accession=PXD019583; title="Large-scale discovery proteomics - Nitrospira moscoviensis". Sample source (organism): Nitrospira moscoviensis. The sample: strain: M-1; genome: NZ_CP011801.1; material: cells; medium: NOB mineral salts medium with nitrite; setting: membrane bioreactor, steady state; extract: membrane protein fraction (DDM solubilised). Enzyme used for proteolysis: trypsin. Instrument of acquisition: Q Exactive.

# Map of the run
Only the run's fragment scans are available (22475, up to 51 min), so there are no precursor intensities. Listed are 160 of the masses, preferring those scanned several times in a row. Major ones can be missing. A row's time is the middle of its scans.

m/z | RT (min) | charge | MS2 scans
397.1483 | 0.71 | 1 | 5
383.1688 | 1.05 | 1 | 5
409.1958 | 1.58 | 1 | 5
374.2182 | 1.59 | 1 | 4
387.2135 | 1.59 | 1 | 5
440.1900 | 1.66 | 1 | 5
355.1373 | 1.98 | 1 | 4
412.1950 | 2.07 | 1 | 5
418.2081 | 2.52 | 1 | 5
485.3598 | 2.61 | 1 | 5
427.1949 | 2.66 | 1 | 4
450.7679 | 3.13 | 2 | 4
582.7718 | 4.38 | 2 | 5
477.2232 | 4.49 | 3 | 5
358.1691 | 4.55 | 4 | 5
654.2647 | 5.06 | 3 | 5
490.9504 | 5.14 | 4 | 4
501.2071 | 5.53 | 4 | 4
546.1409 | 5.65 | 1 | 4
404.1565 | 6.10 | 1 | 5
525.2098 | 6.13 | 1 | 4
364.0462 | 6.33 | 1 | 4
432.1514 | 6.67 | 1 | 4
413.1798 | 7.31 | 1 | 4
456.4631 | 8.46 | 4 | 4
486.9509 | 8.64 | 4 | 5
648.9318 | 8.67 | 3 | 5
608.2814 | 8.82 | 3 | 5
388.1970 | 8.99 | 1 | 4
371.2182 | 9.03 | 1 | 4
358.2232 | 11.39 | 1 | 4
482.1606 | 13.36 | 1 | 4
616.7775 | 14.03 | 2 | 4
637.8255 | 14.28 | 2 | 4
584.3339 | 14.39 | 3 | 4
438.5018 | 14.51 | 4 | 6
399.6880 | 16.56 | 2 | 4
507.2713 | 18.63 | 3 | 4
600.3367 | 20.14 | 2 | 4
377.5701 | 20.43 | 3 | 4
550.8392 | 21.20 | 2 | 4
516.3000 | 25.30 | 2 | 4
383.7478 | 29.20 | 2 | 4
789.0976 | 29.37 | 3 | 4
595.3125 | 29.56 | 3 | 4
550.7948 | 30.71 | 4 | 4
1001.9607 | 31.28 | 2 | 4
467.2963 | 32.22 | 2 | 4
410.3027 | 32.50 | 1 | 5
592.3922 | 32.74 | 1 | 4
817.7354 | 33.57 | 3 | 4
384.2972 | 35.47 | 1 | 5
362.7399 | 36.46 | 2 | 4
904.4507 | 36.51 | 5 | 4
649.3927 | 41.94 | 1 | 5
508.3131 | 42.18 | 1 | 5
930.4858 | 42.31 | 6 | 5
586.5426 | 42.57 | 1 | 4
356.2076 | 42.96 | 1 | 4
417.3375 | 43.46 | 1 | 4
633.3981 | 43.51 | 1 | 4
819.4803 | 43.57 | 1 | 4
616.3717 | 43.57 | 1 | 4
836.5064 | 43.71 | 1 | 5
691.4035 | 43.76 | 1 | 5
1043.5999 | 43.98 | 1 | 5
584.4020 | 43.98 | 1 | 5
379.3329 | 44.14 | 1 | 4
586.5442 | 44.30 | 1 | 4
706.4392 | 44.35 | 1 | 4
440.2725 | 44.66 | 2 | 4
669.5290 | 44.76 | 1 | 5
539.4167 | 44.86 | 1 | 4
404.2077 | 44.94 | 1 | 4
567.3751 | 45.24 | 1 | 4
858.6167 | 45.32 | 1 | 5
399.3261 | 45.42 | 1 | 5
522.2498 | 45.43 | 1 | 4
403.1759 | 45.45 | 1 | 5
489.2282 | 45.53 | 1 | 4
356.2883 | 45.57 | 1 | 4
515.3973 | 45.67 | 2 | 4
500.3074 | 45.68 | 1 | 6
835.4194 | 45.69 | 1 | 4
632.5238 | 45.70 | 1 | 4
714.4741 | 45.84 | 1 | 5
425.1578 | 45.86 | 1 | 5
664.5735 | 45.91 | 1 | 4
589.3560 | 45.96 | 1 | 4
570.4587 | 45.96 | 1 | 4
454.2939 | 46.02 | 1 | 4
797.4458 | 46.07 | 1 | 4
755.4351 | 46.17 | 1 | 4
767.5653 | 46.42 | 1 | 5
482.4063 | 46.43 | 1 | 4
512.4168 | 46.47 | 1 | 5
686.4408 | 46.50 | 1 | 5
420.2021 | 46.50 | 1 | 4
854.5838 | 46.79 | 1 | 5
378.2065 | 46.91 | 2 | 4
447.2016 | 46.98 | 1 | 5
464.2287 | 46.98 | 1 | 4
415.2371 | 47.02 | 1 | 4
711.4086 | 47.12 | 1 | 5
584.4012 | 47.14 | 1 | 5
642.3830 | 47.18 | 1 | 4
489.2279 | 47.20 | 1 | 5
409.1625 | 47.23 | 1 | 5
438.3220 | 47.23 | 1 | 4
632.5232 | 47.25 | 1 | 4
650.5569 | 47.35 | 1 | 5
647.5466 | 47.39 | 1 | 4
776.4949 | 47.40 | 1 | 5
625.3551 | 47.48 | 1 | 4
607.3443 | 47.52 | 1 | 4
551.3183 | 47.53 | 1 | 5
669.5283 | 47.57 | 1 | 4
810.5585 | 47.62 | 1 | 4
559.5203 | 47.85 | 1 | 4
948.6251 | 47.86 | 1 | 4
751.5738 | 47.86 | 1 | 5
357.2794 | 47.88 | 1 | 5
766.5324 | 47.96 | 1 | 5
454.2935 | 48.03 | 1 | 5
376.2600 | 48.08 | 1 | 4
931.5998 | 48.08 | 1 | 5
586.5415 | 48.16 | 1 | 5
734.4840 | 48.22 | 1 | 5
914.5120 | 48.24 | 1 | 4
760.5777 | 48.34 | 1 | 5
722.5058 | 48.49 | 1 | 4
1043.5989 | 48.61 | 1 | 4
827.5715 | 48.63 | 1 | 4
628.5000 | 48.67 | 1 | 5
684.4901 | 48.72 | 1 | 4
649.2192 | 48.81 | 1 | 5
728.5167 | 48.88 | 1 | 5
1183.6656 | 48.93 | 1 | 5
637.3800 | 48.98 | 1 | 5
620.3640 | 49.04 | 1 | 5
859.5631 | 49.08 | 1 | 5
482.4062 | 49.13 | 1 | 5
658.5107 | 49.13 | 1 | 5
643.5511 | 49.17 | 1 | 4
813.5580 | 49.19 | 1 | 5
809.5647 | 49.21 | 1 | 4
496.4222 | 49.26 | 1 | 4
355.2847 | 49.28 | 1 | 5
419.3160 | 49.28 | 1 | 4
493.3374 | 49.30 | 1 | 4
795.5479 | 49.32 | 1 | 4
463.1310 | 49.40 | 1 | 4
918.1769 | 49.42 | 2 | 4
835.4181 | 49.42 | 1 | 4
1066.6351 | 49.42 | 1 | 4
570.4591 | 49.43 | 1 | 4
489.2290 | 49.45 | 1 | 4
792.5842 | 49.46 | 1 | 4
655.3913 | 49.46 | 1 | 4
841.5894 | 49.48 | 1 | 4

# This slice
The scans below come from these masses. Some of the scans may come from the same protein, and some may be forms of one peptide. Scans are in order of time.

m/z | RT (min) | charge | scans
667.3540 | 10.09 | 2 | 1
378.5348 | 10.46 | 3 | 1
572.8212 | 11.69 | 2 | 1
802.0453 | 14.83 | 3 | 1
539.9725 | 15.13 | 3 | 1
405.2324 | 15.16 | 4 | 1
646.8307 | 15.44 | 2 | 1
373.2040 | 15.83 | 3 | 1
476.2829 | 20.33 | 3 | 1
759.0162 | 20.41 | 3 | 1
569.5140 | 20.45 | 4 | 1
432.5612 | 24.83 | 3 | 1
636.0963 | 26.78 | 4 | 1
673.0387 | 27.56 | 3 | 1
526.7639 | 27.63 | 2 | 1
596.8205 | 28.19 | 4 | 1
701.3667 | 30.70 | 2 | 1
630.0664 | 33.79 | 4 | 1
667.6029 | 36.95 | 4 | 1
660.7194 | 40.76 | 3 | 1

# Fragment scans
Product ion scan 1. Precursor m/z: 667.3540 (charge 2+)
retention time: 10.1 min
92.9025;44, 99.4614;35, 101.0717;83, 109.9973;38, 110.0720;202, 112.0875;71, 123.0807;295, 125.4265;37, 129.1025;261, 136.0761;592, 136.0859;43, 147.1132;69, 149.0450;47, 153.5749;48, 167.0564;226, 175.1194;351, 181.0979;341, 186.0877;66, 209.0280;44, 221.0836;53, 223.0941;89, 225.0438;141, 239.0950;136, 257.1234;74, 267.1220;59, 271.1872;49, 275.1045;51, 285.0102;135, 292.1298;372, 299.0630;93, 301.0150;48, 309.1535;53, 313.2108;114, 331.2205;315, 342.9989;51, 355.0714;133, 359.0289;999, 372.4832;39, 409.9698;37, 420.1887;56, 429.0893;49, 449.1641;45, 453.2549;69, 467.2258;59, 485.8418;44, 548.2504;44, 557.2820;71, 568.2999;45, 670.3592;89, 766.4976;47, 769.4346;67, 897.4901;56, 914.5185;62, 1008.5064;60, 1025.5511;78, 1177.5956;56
Peak labels: 175.12 y1 +R; 331.22 y2 +R; 914.52 y9; 292.13 b2 +YQ; 420.19 b3 +Q; 548.25 b5 +GA; 313.21 y2-H2O; 557.28 y5-NH3; 670.36 y6-NH3; 769.43 y7-NH3; 897.49 y9-NH3; 1025.55 y10-NH3; 275.10 b2-NH3; 257.12 internal QGA; 101.07 immonium Q; 112.09 immonium R-NH3; 136.08 immonium Y
Interpretation: YQQGAVIAGDRR (confidence 90%)

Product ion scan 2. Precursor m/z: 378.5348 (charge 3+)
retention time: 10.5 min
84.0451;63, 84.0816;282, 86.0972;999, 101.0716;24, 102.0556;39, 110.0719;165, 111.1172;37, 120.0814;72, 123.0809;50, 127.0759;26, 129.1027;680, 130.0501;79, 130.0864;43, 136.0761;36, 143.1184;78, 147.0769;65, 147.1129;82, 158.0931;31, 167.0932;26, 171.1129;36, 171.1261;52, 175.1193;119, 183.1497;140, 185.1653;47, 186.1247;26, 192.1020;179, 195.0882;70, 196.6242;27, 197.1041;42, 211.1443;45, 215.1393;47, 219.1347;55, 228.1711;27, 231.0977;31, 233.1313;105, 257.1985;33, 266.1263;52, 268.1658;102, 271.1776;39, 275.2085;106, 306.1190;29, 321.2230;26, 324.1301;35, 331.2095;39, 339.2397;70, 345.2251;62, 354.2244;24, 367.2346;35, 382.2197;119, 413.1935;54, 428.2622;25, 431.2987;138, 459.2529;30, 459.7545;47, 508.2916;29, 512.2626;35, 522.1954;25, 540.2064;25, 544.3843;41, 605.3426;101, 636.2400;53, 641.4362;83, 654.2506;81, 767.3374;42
Peak labels: 175.12 y1 +R; 345.23 y3 +GL; 508.29 y4 +Y; 605.34 y5 +P; 382.22 b4; 158.09 y1-NH3; 271.18 y2-NH3; 197.10 b2-NH3; 354.22 a4; 86.10 immonium L/I; 136.08 immonium Y
Interpretation: GRPAM(+15.99)PYGLR (confidence 99%)

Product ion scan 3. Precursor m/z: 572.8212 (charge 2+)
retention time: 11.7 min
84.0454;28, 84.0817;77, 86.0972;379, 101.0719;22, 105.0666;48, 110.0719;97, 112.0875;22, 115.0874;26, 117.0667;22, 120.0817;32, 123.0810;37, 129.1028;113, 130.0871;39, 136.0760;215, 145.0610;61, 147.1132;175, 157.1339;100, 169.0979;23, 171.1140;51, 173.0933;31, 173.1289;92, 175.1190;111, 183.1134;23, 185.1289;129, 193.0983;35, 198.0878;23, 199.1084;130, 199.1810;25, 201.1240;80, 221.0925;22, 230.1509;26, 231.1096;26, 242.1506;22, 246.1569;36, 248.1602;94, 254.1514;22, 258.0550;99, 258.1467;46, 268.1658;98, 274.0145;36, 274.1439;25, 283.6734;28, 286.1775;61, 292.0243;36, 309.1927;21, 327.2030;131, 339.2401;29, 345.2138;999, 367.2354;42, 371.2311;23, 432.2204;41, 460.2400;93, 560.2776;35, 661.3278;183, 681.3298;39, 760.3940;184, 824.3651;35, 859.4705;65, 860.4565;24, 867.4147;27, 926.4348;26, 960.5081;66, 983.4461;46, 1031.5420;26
Peak labels: 175.12 y1 +R; 246.16 y2 +A; 432.22 y4 +GE; 560.28 y5 +Q; 661.33 y6 +T; 760.39 y7 +V; 859.47 y8 +V; 960.51 y9 +T; 1031.54 y10 +A; 185.13 b2 +IA; 286.18 b3 +T; 268.17 b3-H2O; 367.24 b4-H2O; 157.13 a2; 371.23 internal ATVV; 84.05 immonium E-H2O; 86.10 immonium L/I; 101.07 immonium Q; 112.09 immonium R-NH3
Interpretation: IATVVTQGEAR (confidence 99%)

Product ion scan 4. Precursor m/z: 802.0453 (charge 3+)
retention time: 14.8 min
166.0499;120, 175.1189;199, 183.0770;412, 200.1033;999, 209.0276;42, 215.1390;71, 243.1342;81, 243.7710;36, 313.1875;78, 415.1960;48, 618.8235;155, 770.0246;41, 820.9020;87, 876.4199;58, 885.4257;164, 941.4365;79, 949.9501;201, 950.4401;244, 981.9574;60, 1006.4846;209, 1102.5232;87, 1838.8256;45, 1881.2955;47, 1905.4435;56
Peak labels: no assignments
Interpretation: no confident match

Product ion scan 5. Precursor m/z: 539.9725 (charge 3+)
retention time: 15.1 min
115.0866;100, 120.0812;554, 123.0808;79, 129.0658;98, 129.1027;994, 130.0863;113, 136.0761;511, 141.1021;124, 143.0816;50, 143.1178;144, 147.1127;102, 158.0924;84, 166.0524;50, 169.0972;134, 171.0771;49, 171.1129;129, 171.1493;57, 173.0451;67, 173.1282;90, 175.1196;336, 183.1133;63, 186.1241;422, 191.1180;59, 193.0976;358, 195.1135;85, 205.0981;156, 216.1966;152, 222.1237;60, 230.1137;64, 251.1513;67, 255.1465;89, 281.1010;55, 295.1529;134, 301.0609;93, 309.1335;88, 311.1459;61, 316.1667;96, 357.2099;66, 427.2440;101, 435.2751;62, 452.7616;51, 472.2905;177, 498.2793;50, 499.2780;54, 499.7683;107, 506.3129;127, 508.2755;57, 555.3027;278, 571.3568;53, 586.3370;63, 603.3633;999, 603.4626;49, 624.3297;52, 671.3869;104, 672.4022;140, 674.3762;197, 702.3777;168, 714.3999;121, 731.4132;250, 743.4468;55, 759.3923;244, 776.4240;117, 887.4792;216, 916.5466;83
Peak labels: 175.12 y1 +R; 435.28 y3 +FI; 506.31 y4 +A; 603.36 y5 +P; 731.41 y6 +Q; 916.55 y8 +GK; 427.24 b4; 498.28 b5 +A; 555.30 b6 +G; 702.38 b7 +F; 759.39 b8 +G; 887.48 b9 +K; 508.28 b10++ +Q; 158.09 y1-NH3; 586.34 y5-NH3; 714.40 y6-NH3; 499.28 b10-H2O++; 499.77 b10-NH3++; 674.38 a7; 316.17 internal PAF; 120.08 immonium F
Interpretation: RAAQAGFGKQPAFIR (confidence 99%)

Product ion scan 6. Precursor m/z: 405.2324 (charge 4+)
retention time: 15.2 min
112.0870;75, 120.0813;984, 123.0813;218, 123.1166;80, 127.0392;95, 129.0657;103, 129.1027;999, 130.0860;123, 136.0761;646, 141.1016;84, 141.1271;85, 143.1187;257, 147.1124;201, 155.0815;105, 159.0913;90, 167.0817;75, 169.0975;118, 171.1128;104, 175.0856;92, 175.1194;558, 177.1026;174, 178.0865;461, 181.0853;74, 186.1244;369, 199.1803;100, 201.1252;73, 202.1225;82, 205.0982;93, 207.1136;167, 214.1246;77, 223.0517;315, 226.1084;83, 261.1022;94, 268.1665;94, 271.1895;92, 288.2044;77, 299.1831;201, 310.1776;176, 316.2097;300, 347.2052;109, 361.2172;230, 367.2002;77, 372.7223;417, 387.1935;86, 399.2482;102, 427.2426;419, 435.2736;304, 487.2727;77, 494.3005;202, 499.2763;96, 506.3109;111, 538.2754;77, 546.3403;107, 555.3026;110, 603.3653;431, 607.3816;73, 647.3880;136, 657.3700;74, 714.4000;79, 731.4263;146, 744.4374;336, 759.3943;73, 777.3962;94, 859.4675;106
The same neutral mass as scan 5, at another charge and at about the same time. Recurring here: scan 5's b4, b6, b8, y1, y3, y4, y5 and y6.
Peak labels: 175.12 y1 +R; 288.20 y2 +I; 435.27 y3 +F; 506.31 y4 +A; 603.37 y5 +P; 731.43 y6 +Q; 299.18 b3 +RAA; 427.24 b4 +Q; 214.12 b4++; 555.30 b6 +AG; 759.39 b8 +FG; 714.40 y6-NH3; 538.28 b6-NH3; 499.28 b10-H2O++; 271.19 a3; 399.25 a4; 112.09 immonium R-NH3; 120.08 immonium F
Interpretation: RAAQAGFGKQPAFIR (confidence 99%)

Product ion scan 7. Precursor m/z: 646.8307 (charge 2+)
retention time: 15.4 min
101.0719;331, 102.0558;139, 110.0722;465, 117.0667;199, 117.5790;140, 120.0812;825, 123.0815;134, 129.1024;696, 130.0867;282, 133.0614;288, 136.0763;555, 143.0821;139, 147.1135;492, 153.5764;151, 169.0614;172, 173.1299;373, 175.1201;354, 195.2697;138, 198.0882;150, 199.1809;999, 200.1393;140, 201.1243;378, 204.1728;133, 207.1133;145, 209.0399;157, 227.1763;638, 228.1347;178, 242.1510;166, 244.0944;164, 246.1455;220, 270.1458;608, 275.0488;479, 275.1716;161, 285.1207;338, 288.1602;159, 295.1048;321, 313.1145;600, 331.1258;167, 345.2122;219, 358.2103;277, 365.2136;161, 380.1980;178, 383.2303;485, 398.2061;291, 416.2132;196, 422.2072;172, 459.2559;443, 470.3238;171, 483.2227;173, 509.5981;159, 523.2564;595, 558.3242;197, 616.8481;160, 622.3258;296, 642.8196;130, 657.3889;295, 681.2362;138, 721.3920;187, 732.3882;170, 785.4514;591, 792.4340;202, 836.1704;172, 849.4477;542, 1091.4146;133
Peak labels: 147.11 y1 +K; 275.17 y2 +Q; 422.21 y3 +M(+15.99); 523.26 y4 +T; 622.33 y5 +V; 721.39 y6 +V; 792.43 y7 +A; 849.45 y8 +G; 244.09 b3 +EGG; 331.13 b4 +S; 129.10 y1-H2O; 130.09 y1-NH3; 358.21 y3-CH4SO; 459.26 y4-CH4SO; 558.32 y5-CH4SO; 785.45 y8-CH4SO; 169.06 b2-H2O; 313.11 b4-H2O; 483.22 b6-H2O; 102.06 a1; 228.13 internal GAV; 242.15 internal IGA; 101.07 immonium Q
Interpretation: EGGSIGAVVTM(+15.99)QK (confidence 99%)

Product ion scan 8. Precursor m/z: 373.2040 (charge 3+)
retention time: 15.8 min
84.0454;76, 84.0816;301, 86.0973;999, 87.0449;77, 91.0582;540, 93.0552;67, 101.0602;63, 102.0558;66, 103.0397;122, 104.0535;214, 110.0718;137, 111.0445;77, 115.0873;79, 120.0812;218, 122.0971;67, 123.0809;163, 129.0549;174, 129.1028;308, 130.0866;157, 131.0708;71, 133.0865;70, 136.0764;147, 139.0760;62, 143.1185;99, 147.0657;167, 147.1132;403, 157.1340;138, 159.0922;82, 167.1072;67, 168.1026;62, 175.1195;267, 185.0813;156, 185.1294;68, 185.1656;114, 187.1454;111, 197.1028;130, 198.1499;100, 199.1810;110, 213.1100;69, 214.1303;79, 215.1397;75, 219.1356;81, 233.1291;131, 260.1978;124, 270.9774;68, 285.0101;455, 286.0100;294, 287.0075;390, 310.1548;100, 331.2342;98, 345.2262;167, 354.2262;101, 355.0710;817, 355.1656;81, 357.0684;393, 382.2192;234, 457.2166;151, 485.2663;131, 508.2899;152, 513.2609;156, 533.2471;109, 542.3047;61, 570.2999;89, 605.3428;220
Against scan 2, this peptide measures about 15.99 Da lighter. Shared peaks include scan 2's b4, y1, y3, y4 and y5.
Peak labels: 175.12 y1 +R; 345.23 y3 +GL; 508.29 y4 +Y; 605.34 y5 +P; 214.13 b2 +GR; 382.22 b4 +PA; 513.26 b5 +M; 197.10 b2-NH3; 354.23 a4; 485.27 a5; 86.10 immonium L/I; 104.05 immonium M; 136.08 immonium Y
Interpretation: GRPAMPYGLR (confidence 99%)

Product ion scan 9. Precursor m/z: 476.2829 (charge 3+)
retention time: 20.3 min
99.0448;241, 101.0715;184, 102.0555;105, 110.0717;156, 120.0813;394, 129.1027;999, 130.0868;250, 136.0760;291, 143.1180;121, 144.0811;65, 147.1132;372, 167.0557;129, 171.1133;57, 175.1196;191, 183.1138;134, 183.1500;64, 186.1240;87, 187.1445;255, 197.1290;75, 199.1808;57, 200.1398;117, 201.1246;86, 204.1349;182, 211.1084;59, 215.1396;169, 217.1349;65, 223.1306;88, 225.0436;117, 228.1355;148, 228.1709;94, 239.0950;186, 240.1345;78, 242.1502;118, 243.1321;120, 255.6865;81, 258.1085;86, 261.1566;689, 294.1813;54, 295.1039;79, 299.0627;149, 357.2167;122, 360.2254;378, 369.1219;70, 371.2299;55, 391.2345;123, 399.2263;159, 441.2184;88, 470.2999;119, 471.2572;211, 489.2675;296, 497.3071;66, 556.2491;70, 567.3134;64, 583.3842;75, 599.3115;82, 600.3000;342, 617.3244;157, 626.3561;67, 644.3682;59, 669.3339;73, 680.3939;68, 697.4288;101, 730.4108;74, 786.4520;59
Peak labels: 147.11 y1 +K; 204.13 y2 +G; 261.16 y3 +G; 360.23 y4 +V; 489.27 y5 +E; 617.32 y6 +Q; 730.41 y7 +L; 228.17 b2 +VK; 357.22 b3 +E; 470.30 b4 +L; 583.38 b5 +I; 697.43 b6 +N; 129.10 y1-H2O; 130.09 y1-NH3; 186.12 y2-H2O; 471.26 y5-H2O; 599.31 y6-H2O; 600.30 y6-NH3; 680.39 b6-NH3; 371.23 internal KEL; 101.07 immonium Q; 102.06 immonium E
Interpretation: VKELINLQEVGGK (confidence 99%)

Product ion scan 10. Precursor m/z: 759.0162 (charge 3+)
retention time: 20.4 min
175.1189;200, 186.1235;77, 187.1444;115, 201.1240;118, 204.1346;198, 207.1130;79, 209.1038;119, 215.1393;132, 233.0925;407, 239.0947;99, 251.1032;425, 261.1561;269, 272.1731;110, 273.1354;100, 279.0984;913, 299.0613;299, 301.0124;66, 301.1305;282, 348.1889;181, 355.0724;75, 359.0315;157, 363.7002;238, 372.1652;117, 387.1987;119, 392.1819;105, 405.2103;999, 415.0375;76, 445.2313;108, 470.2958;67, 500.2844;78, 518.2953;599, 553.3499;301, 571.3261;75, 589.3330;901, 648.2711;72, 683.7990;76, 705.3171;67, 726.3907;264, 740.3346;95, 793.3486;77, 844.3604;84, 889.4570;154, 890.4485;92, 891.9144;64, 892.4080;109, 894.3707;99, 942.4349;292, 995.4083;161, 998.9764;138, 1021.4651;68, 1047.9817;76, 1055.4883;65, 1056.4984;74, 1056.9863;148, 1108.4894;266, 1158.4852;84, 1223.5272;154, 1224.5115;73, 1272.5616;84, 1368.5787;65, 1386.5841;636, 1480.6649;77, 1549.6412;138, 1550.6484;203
Peak labels: 204.13 y2 +GK; 261.16 y3 +G; 348.19 y4 +S; 405.21 y5 +G; 518.30 y6 +I; 589.33 y7 +A; 726.39 y8 +H; 363.70 y8++; 889.46 y9 +Y; 445.23 y9++; 891.91 y17++; 942.43 y18++ +T; 998.98 y19++ +I; 1056.50 y20++ +D; 279.10 b2 +YD; 392.18 b3 +I; 1055.49 b9; 1386.58 b12 +ESD; 1549.64 b13 +Y; 186.12 y2-H2O; 387.20 y5-H2O; 500.28 y6-H2O; 571.33 y7-H2O; 1047.98 y20-NH3++; 1368.58 b12-H2O; 251.10 a2; 187.14 internal IT-CO; 209.10 internal HA; 215.14 internal IT; 273.14 internal YH-CO; 301.13 internal YH; 372.17 internal YHA; 1550.65 b13 iso1
Interpretation: YDITGGRYEESDYHAIGSGGK (confidence 99%)

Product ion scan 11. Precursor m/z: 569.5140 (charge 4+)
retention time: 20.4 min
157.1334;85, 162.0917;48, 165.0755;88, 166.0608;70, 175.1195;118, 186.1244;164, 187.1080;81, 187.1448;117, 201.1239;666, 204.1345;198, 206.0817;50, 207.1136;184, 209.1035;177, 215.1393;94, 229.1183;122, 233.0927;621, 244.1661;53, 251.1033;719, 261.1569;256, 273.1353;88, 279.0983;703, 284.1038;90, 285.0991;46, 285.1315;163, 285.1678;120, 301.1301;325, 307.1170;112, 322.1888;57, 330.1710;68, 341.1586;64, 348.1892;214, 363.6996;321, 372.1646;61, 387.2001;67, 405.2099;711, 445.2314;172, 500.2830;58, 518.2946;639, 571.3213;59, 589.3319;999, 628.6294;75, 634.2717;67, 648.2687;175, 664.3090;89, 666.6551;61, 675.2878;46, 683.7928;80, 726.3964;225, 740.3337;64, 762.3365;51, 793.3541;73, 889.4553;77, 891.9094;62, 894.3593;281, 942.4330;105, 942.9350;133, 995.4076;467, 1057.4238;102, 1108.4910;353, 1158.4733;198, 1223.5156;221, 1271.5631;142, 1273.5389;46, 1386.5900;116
The same neutral mass as scan 10, at another charge and at about the same time. Recurring here: that scan's y6, y7, y8, y8++, y9, y9++, y17++ and y18++.
Peak labels: 204.13 y2 +GK; 261.16 y3 +G; 348.19 y4 +S; 405.21 y5 +G; 518.29 y6 +I; 589.33 y7 +A; 726.40 y8 +H; 363.70 y8++; 889.46 y9 +Y; 445.23 y9++; 891.91 y17++; 942.43 y18++ +T; 628.63 y18+++; 279.10 b2 +YD; 1271.56 b11; 1386.59 b12 +D; 186.12 y2-H2O; 187.11 y2-NH3; 387.20 y5-H2O; 500.28 y6-H2O; 571.32 y7-H2O; 251.10 a2; 187.14 internal IT-CO; 201.12 internal DI-CO; 209.10 internal HA; 215.14 internal IT; 229.12 internal DI; 273.14 internal YH-CO; 301.13 internal YH; 322.19 internal HAI; 942.94 y18++ iso1
Interpretation: YDITGGRYEESDYHAIGSGGK (confidence 99%)

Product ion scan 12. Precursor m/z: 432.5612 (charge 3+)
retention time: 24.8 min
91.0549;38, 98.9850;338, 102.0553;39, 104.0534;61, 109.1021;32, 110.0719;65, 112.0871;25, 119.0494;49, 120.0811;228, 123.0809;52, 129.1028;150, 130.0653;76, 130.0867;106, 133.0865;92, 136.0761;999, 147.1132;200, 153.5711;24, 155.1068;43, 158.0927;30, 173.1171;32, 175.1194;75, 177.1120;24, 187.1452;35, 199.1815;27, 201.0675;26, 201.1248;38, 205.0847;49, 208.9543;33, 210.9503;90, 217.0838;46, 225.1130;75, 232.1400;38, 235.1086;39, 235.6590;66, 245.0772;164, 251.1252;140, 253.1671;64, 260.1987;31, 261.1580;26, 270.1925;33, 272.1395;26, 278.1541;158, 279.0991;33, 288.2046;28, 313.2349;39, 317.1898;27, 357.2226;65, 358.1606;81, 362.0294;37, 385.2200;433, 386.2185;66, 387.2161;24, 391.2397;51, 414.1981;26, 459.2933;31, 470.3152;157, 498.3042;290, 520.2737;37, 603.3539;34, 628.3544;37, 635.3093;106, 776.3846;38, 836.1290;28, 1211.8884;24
Peak labels: 147.11 y1 +K; 278.15 y2 +M; 391.24 y3 +L; 635.31 y5 +DE; 270.19 b2 +IR; 385.22 b3 +D; 498.30 b4 +I; 129.10 y1-H2O; 130.09 y1-NH3; 253.17 b2-NH3; 357.22 a3; 217.08 internal DE-CO; 245.08 internal DE; 279.10 internal YD; 358.16 internal DEL; 102.06 immonium E; 104.05 immonium M; 112.09 immonium R-NH3; 136.08 immonium Y
Interpretation: IRDIYDELMK (confidence 99%)

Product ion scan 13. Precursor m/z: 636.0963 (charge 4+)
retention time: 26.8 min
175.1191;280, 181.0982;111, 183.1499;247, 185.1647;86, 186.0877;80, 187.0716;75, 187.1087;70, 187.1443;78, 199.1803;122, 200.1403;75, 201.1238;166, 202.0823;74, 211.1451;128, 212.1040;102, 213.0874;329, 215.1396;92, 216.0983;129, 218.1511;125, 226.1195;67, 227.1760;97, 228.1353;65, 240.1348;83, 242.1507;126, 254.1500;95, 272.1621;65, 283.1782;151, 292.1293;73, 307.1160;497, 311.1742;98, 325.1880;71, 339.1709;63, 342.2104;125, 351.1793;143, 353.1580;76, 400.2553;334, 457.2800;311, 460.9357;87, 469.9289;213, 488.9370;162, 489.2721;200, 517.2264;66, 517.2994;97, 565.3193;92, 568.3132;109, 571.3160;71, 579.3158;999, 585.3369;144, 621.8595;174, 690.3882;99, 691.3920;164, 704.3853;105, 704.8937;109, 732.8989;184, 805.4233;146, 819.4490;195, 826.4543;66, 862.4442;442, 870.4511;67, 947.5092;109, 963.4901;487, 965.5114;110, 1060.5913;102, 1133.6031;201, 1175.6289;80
Peak labels: 400.26 y4; 457.28 y5 +G; 585.34 y6 +Q; 805.42 y8 +GY; 862.44 y9 +G; 963.49 y10 +T; 1133.60 y12 +GL; 342.21 b5++; 579.32 b9++; 704.39 b11++ +IH; 469.93 b11+++; 732.90 b12++ +G; 488.94 b12+++; 568.31 y6-NH3; 212.10 internal GPG; 216.10 internal TGG; 254.15 internal PGV; 272.16 internal GLT; 311.17 internal GPGV; 489.27 b12+++ iso1
Interpretation: RIWARPTFEIHGLTGGYQGPGVK via the M+1 peak (confidence 90%)

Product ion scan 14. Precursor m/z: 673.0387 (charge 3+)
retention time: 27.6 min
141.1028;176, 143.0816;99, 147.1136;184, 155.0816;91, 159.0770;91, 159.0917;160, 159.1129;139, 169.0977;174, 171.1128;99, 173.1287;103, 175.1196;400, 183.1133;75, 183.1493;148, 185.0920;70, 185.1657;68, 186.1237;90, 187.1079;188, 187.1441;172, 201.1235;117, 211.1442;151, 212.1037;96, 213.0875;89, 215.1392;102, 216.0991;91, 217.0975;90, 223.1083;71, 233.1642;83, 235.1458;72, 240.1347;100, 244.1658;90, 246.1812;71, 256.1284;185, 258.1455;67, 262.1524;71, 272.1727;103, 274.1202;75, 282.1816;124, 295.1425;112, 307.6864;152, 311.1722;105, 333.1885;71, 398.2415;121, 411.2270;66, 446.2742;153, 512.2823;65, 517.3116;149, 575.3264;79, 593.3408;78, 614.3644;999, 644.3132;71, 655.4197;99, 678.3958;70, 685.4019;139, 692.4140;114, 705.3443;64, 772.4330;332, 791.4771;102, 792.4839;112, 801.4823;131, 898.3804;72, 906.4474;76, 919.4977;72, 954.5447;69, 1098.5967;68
Peak labels: 175.12 y1 +R; 262.15 y2 +S; 333.19 y3 +A; 446.27 y4 +L; 517.31 y5 +A; 614.36 y6 +P; 307.69 y6++; 685.40 y7 +A; 772.43 y8 +S; 919.50 y9 +F; 171.11 b2 +IG; 593.34 b6; 692.41 b7 +V; 791.48 b8 +V; 954.54 b9 +Y; 1098.60 b11 +SG; 575.33 b6-H2O; 512.28 b10-H2O++; 240.13 internal APA; 256.13 internal SAP; 282.18 internal PAL
Interpretation: IGVVHSVVYSGFSAPALASR (confidence 99%)

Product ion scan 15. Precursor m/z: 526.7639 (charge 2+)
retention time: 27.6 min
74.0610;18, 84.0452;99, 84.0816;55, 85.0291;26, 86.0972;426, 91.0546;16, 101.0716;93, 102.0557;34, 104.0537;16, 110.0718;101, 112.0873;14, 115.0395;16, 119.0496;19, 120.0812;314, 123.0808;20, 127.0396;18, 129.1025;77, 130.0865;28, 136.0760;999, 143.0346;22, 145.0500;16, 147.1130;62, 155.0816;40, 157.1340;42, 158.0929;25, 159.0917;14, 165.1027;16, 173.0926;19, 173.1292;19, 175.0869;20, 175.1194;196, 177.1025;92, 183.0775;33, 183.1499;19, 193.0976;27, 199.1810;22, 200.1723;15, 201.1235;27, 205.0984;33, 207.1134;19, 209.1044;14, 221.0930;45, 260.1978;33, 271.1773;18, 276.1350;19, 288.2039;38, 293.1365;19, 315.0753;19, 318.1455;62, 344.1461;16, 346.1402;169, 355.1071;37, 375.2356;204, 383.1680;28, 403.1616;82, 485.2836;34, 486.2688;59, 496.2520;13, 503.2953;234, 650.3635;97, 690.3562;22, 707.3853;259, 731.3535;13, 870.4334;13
Peak labels: 175.12 y1 +R; 288.20 y2 +L; 375.24 y3 +S; 503.30 y4 +Q; 650.36 y5 +F; 707.39 y6 +G; 183.08 b2 +(-17.03)-QA; 346.14 b3 +Y; 403.16 b4 +G; 158.09 y1-NH3; 271.18 y2-NH3; 485.28 y4-H2O; 486.27 y4-NH3; 690.36 y6-NH3; 84.05 a1; 155.08 a2; 318.15 a3; 173.13 internal SL-CO; 177.10 internal GF-CO; 193.10 internal YG-CO; 201.12 internal SL; 205.10 internal GF; 221.09 internal YG; 276.14 internal FQ; 86.10 immonium L/I; 101.07 immonium Q; 112.09 immonium R-NH3; 120.08 immonium F; 136.08 immonium Y
Interpretation: (-17.03)-QAYGFQSLR (confidence 99%)

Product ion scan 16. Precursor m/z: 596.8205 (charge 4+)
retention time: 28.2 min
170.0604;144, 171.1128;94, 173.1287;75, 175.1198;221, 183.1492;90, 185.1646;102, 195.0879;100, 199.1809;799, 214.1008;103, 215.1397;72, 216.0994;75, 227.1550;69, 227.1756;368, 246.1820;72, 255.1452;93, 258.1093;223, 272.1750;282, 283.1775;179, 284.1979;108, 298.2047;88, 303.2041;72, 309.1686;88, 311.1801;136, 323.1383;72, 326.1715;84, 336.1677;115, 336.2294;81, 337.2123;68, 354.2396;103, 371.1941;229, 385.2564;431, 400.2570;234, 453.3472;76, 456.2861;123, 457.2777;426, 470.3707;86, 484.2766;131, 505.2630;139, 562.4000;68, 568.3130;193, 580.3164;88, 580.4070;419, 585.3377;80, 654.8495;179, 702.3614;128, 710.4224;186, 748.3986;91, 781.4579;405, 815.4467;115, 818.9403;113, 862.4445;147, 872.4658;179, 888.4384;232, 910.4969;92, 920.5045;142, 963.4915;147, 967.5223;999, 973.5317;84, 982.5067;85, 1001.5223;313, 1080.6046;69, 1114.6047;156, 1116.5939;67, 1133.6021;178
Peak labels: 246.18 y2 +VK; 303.20 y3 +G; 400.26 y4 +P; 457.28 y5 +G; 585.34 y6 +Q; 748.40 y7 +Y; 862.44 y9 +GG; 963.49 y10 +T; 1133.60 y12 +GL; 1001.52 b8; 1114.60 b9 +I; 654.85 b11++ +HG; 818.94 b15++; 568.31 y6-NH3; 272.18 a2; 973.53 a8; 216.10 internal TGG
Interpretation: IWARPTFEIHGLTGGYQGPGVK (confidence 99%)
Probable co-eluting peptide: LLGEAIPDLPR (2+), giving 175.12 y1; 227.18 b2; 284.20 b3; 385.26 y3; 484.28 b5; 710.42 y6; 781.46 y7; 910.50 y8; 967.52 y9; 1080.60 y10

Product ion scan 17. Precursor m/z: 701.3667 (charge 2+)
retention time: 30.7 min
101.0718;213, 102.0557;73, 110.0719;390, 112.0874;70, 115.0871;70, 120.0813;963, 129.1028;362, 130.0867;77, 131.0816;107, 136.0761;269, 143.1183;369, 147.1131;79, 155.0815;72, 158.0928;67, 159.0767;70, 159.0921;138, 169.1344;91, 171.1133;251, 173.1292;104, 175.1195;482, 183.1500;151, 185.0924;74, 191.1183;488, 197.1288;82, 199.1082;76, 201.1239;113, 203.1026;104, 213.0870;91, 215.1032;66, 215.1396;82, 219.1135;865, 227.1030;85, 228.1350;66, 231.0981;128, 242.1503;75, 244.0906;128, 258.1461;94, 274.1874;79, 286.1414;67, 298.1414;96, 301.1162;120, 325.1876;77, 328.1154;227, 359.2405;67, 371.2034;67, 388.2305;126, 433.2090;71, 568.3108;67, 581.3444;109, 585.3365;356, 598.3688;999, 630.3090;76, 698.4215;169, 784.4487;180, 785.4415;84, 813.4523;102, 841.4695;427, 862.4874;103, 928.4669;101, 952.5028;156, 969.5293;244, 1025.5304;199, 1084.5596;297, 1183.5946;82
Peak labels: 175.12 y1 +R; 274.19 y2 +V; 388.23 y3 +N; 598.37 y5 +PI; 784.45 y6 +W; 841.47 y7 +G; 969.53 y8 +Q; 1084.56 y9 +D; 219.11 b2 +FA; 433.21 b4 +VD; 158.09 y1-NH3; 371.20 y3-NH3; 581.34 y5-NH3; 952.50 y8-NH3; 191.12 a2; 143.12 internal AV-CO; 171.11 internal AV; 215.10 internal VD; 228.14 internal IN; 286.14 internal AVD; 301.12 internal DQG; 325.19 internal PIN; 101.07 immonium Q; 112.09 immonium R-NH3; 120.08 immonium F; 159.09 immonium W
Interpretation: FAVDQGWPINVR (confidence 99%)

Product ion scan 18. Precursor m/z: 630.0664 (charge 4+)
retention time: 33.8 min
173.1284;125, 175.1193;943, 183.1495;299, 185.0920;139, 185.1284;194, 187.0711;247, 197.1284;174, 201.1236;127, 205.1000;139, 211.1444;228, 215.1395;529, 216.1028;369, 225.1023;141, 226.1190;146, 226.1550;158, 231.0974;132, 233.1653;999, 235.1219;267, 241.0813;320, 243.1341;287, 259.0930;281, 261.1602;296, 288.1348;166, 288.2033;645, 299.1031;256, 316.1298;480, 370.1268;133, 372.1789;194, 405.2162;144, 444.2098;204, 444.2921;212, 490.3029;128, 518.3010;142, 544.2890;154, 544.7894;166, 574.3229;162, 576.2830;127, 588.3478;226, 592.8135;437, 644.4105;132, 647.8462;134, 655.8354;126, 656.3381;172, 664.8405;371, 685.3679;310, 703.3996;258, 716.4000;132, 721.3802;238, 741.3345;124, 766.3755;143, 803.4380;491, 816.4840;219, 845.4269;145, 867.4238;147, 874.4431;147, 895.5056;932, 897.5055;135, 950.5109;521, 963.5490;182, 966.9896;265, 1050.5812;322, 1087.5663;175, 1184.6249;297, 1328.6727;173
Peak labels: 175.12 y1 +R; 588.35 y5; 716.40 y6 +Q; 803.44 y7 +S; 950.51 y8 +F; 1087.57 y9 +H; 544.29 y9++; 1184.62 y10 +P; 592.81 y10++; 1328.67 y12 +GS; 664.84 y12++; 721.38 y13++ +I; 261.16 b2 +FL; 576.28 b4 +WE; 655.84 y12-H2O++; 233.17 a2; 372.18 internal ELE; 544.79 y9++ iso1; 656.34 y12-H2O++ iso1
Interpretation: FLWELEEEIGSPHFSQGLKDR (confidence 99%)

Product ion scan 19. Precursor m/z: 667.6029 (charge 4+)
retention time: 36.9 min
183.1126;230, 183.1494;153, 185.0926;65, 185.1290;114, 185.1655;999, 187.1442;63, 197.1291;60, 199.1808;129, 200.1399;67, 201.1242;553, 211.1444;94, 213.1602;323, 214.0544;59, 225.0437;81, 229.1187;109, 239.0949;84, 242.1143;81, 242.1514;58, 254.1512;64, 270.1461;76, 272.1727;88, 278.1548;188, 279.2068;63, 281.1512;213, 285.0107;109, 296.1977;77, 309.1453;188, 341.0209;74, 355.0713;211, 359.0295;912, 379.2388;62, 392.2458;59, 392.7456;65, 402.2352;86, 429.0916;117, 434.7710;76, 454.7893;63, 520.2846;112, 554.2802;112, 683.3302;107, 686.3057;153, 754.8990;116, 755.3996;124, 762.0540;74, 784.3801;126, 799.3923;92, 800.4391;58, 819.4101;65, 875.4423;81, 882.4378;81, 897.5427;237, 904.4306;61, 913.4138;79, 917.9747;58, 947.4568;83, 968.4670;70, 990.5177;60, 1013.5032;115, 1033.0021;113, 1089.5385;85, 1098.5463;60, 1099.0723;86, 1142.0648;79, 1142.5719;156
Peak labels: 278.15 y2 +MK; 520.28 y4 +EL; 754.90 y12++; 1013.50 y17++; 1098.55 y19++ +GI; 1142.06 y20++ +S; 213.16 b2 +LV; 1089.54 y19-H2O++; 296.20 b3-H2O; 185.17 a2; 755.40 y12++ iso1; 1142.57 y20++ iso1
Interpretation: LVTASGITDVSDGRIRDIYDELMK (confidence 90%)

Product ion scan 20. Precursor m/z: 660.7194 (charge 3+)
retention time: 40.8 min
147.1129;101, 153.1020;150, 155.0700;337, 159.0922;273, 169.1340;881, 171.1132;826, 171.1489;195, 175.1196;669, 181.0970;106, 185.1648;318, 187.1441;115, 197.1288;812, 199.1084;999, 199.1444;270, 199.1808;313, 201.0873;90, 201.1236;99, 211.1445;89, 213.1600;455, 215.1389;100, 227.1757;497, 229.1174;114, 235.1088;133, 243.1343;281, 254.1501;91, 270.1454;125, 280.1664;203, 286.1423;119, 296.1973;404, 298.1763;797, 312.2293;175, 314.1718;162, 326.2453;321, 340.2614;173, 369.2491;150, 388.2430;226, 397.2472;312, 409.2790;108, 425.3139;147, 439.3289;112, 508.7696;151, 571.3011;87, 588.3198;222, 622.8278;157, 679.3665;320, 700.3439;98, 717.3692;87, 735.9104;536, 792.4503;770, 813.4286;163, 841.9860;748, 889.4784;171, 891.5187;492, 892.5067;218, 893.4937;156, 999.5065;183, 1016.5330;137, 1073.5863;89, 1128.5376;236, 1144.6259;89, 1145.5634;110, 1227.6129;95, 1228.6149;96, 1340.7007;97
Peak labels: 175.12 y1 +R; 388.24 y3 +GR; 588.32 y5 +AE; 717.37 y6 +E; 1016.53 y8 +WL; 508.77 y8++; 1145.56 y9 +E; 622.83 y10++ +V; 679.37 y11++ +L; 735.91 y12++ +L; 792.45 y13++ +I; 841.99 y14++ +V; 891.52 y15++ +V; 199.11 b2 +TP; 298.18 b3 +V; 397.25 b4 +V; 571.30 y5-NH3; 700.34 y6-NH3; 813.43 y7-NH3; 999.51 y8-NH3; 1128.54 y9-NH3; 1227.61 y10-NH3; 1340.70 y11-NH3; 181.10 b2-H2O; 280.17 b3-H2O; 171.11 a2; 369.25 a4; 169.13 internal PV-CO; 171.15 internal VV-CO; 185.16 internal VI-CO; 197.13 internal PV; 199.14 internal VV; 199.18 internal IL-CO; 201.09 internal EA; 201.12 internal VE-CO; 213.16 internal VI; 215.14 internal LE-CO; 227.18 internal IL; 229.12 internal VE; 243.13 internal LE; 296.20 internal PVV; 312.23 internal VVI; 314.17 internal LEA; 326.25 internal VIL; 340.26 internal ILL; 409.28 internal PVVI; 425.31 internal VVIL; 439.33 internal VILL; 159.09 immonium W; 1228.61 y10-NH3 iso1
Interpretation: TPVVILLVEWLEAEGRR (confidence 99%)

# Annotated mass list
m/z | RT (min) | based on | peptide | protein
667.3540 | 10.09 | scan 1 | YQQGAVIAGDRR | prcB
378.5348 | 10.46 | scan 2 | GRPAM(+15.99)PYGLR | Putative Peptidase M20 (A0A0K2GJ51)
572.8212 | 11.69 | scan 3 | IATVVTQGEAR | lpxK
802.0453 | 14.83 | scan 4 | unlabelled | -
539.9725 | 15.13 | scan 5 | RAAQAGFGKQPAFIR | Putative Peptidase M20 (A0A0K2GJ51)
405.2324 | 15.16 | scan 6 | RAAQAGFGKQPAFIR | Putative Peptidase M20 (A0A0K2GJ51)
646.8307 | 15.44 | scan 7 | EGGSIGAVVTM(+15.99)QK | Putative Peptidase M20 (A0A0K2GJ51)
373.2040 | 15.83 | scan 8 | GRPAMPYGLR | Putative Peptidase M20 (A0A0K2GJ51)
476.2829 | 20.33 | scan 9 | VKELINLQEVGGK | YcfA family protein (A0A0K2GHA0)
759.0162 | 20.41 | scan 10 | YDITGGRYEESDYHAIGSGGK | prcB
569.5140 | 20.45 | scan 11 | YDITGGRYEESDYHAIGSGGK | prcB
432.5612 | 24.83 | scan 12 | IRDIYDELMK | prcB
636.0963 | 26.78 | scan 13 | RIWARPTFEIHGLTGGYQGPGVK via the M+1 peak | Putative Peptidase M20 (A0A0K2GJ51)
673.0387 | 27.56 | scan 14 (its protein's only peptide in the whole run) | IGVVHSVVYSGFSAPALASR | acsA (rests on one peptide)
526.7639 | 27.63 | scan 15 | (-17.03)-QAYGFQSLR | Putative Peptidase M20 (A0A0K2GJ51)
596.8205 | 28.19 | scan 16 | IWARPTFEIHGLTGGYQGPGVK | Putative Peptidase M20 (A0A0K2GJ51)
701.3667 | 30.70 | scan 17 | FAVDQGWPINVR | Putative Peptidase M20 (A0A0K2GJ51)
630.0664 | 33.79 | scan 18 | FLWELEEEIGSPHFSQGLKDR | Putative Peptidase M20 (A0A0K2GJ51)
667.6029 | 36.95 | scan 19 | LVTASGITDVSDGRIRDIYDELMK | prcB
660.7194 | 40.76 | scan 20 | TPVVILLVEWLEAEGRR | lpxK

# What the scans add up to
- Scans 1, 10, 11, 12 and 19: 4 peptides of Proteasome subunit beta (prcB, A0A0K2GG69). These scans cover residues 62-73, 173-193 and 245-268 of its 275 residues.
- Scans 2, 5, 6, 7, 8, 13, 15, 16, 17 and 18: 8 peptides of Putative Peptidase M20 (NITMOv2_4593, A0A0K2GJ51). These scans cover residues 134-166, 186-195, 274-282, 292-314 and 378-405 of its 455 residues.
- Scans 3 and 20: 2 peptides of Tetraacyldisaccharide 4'-kinase (lpxK, A0A0K2GG44). These scans cover residues 60-76 and 333-343 of its 354 residues.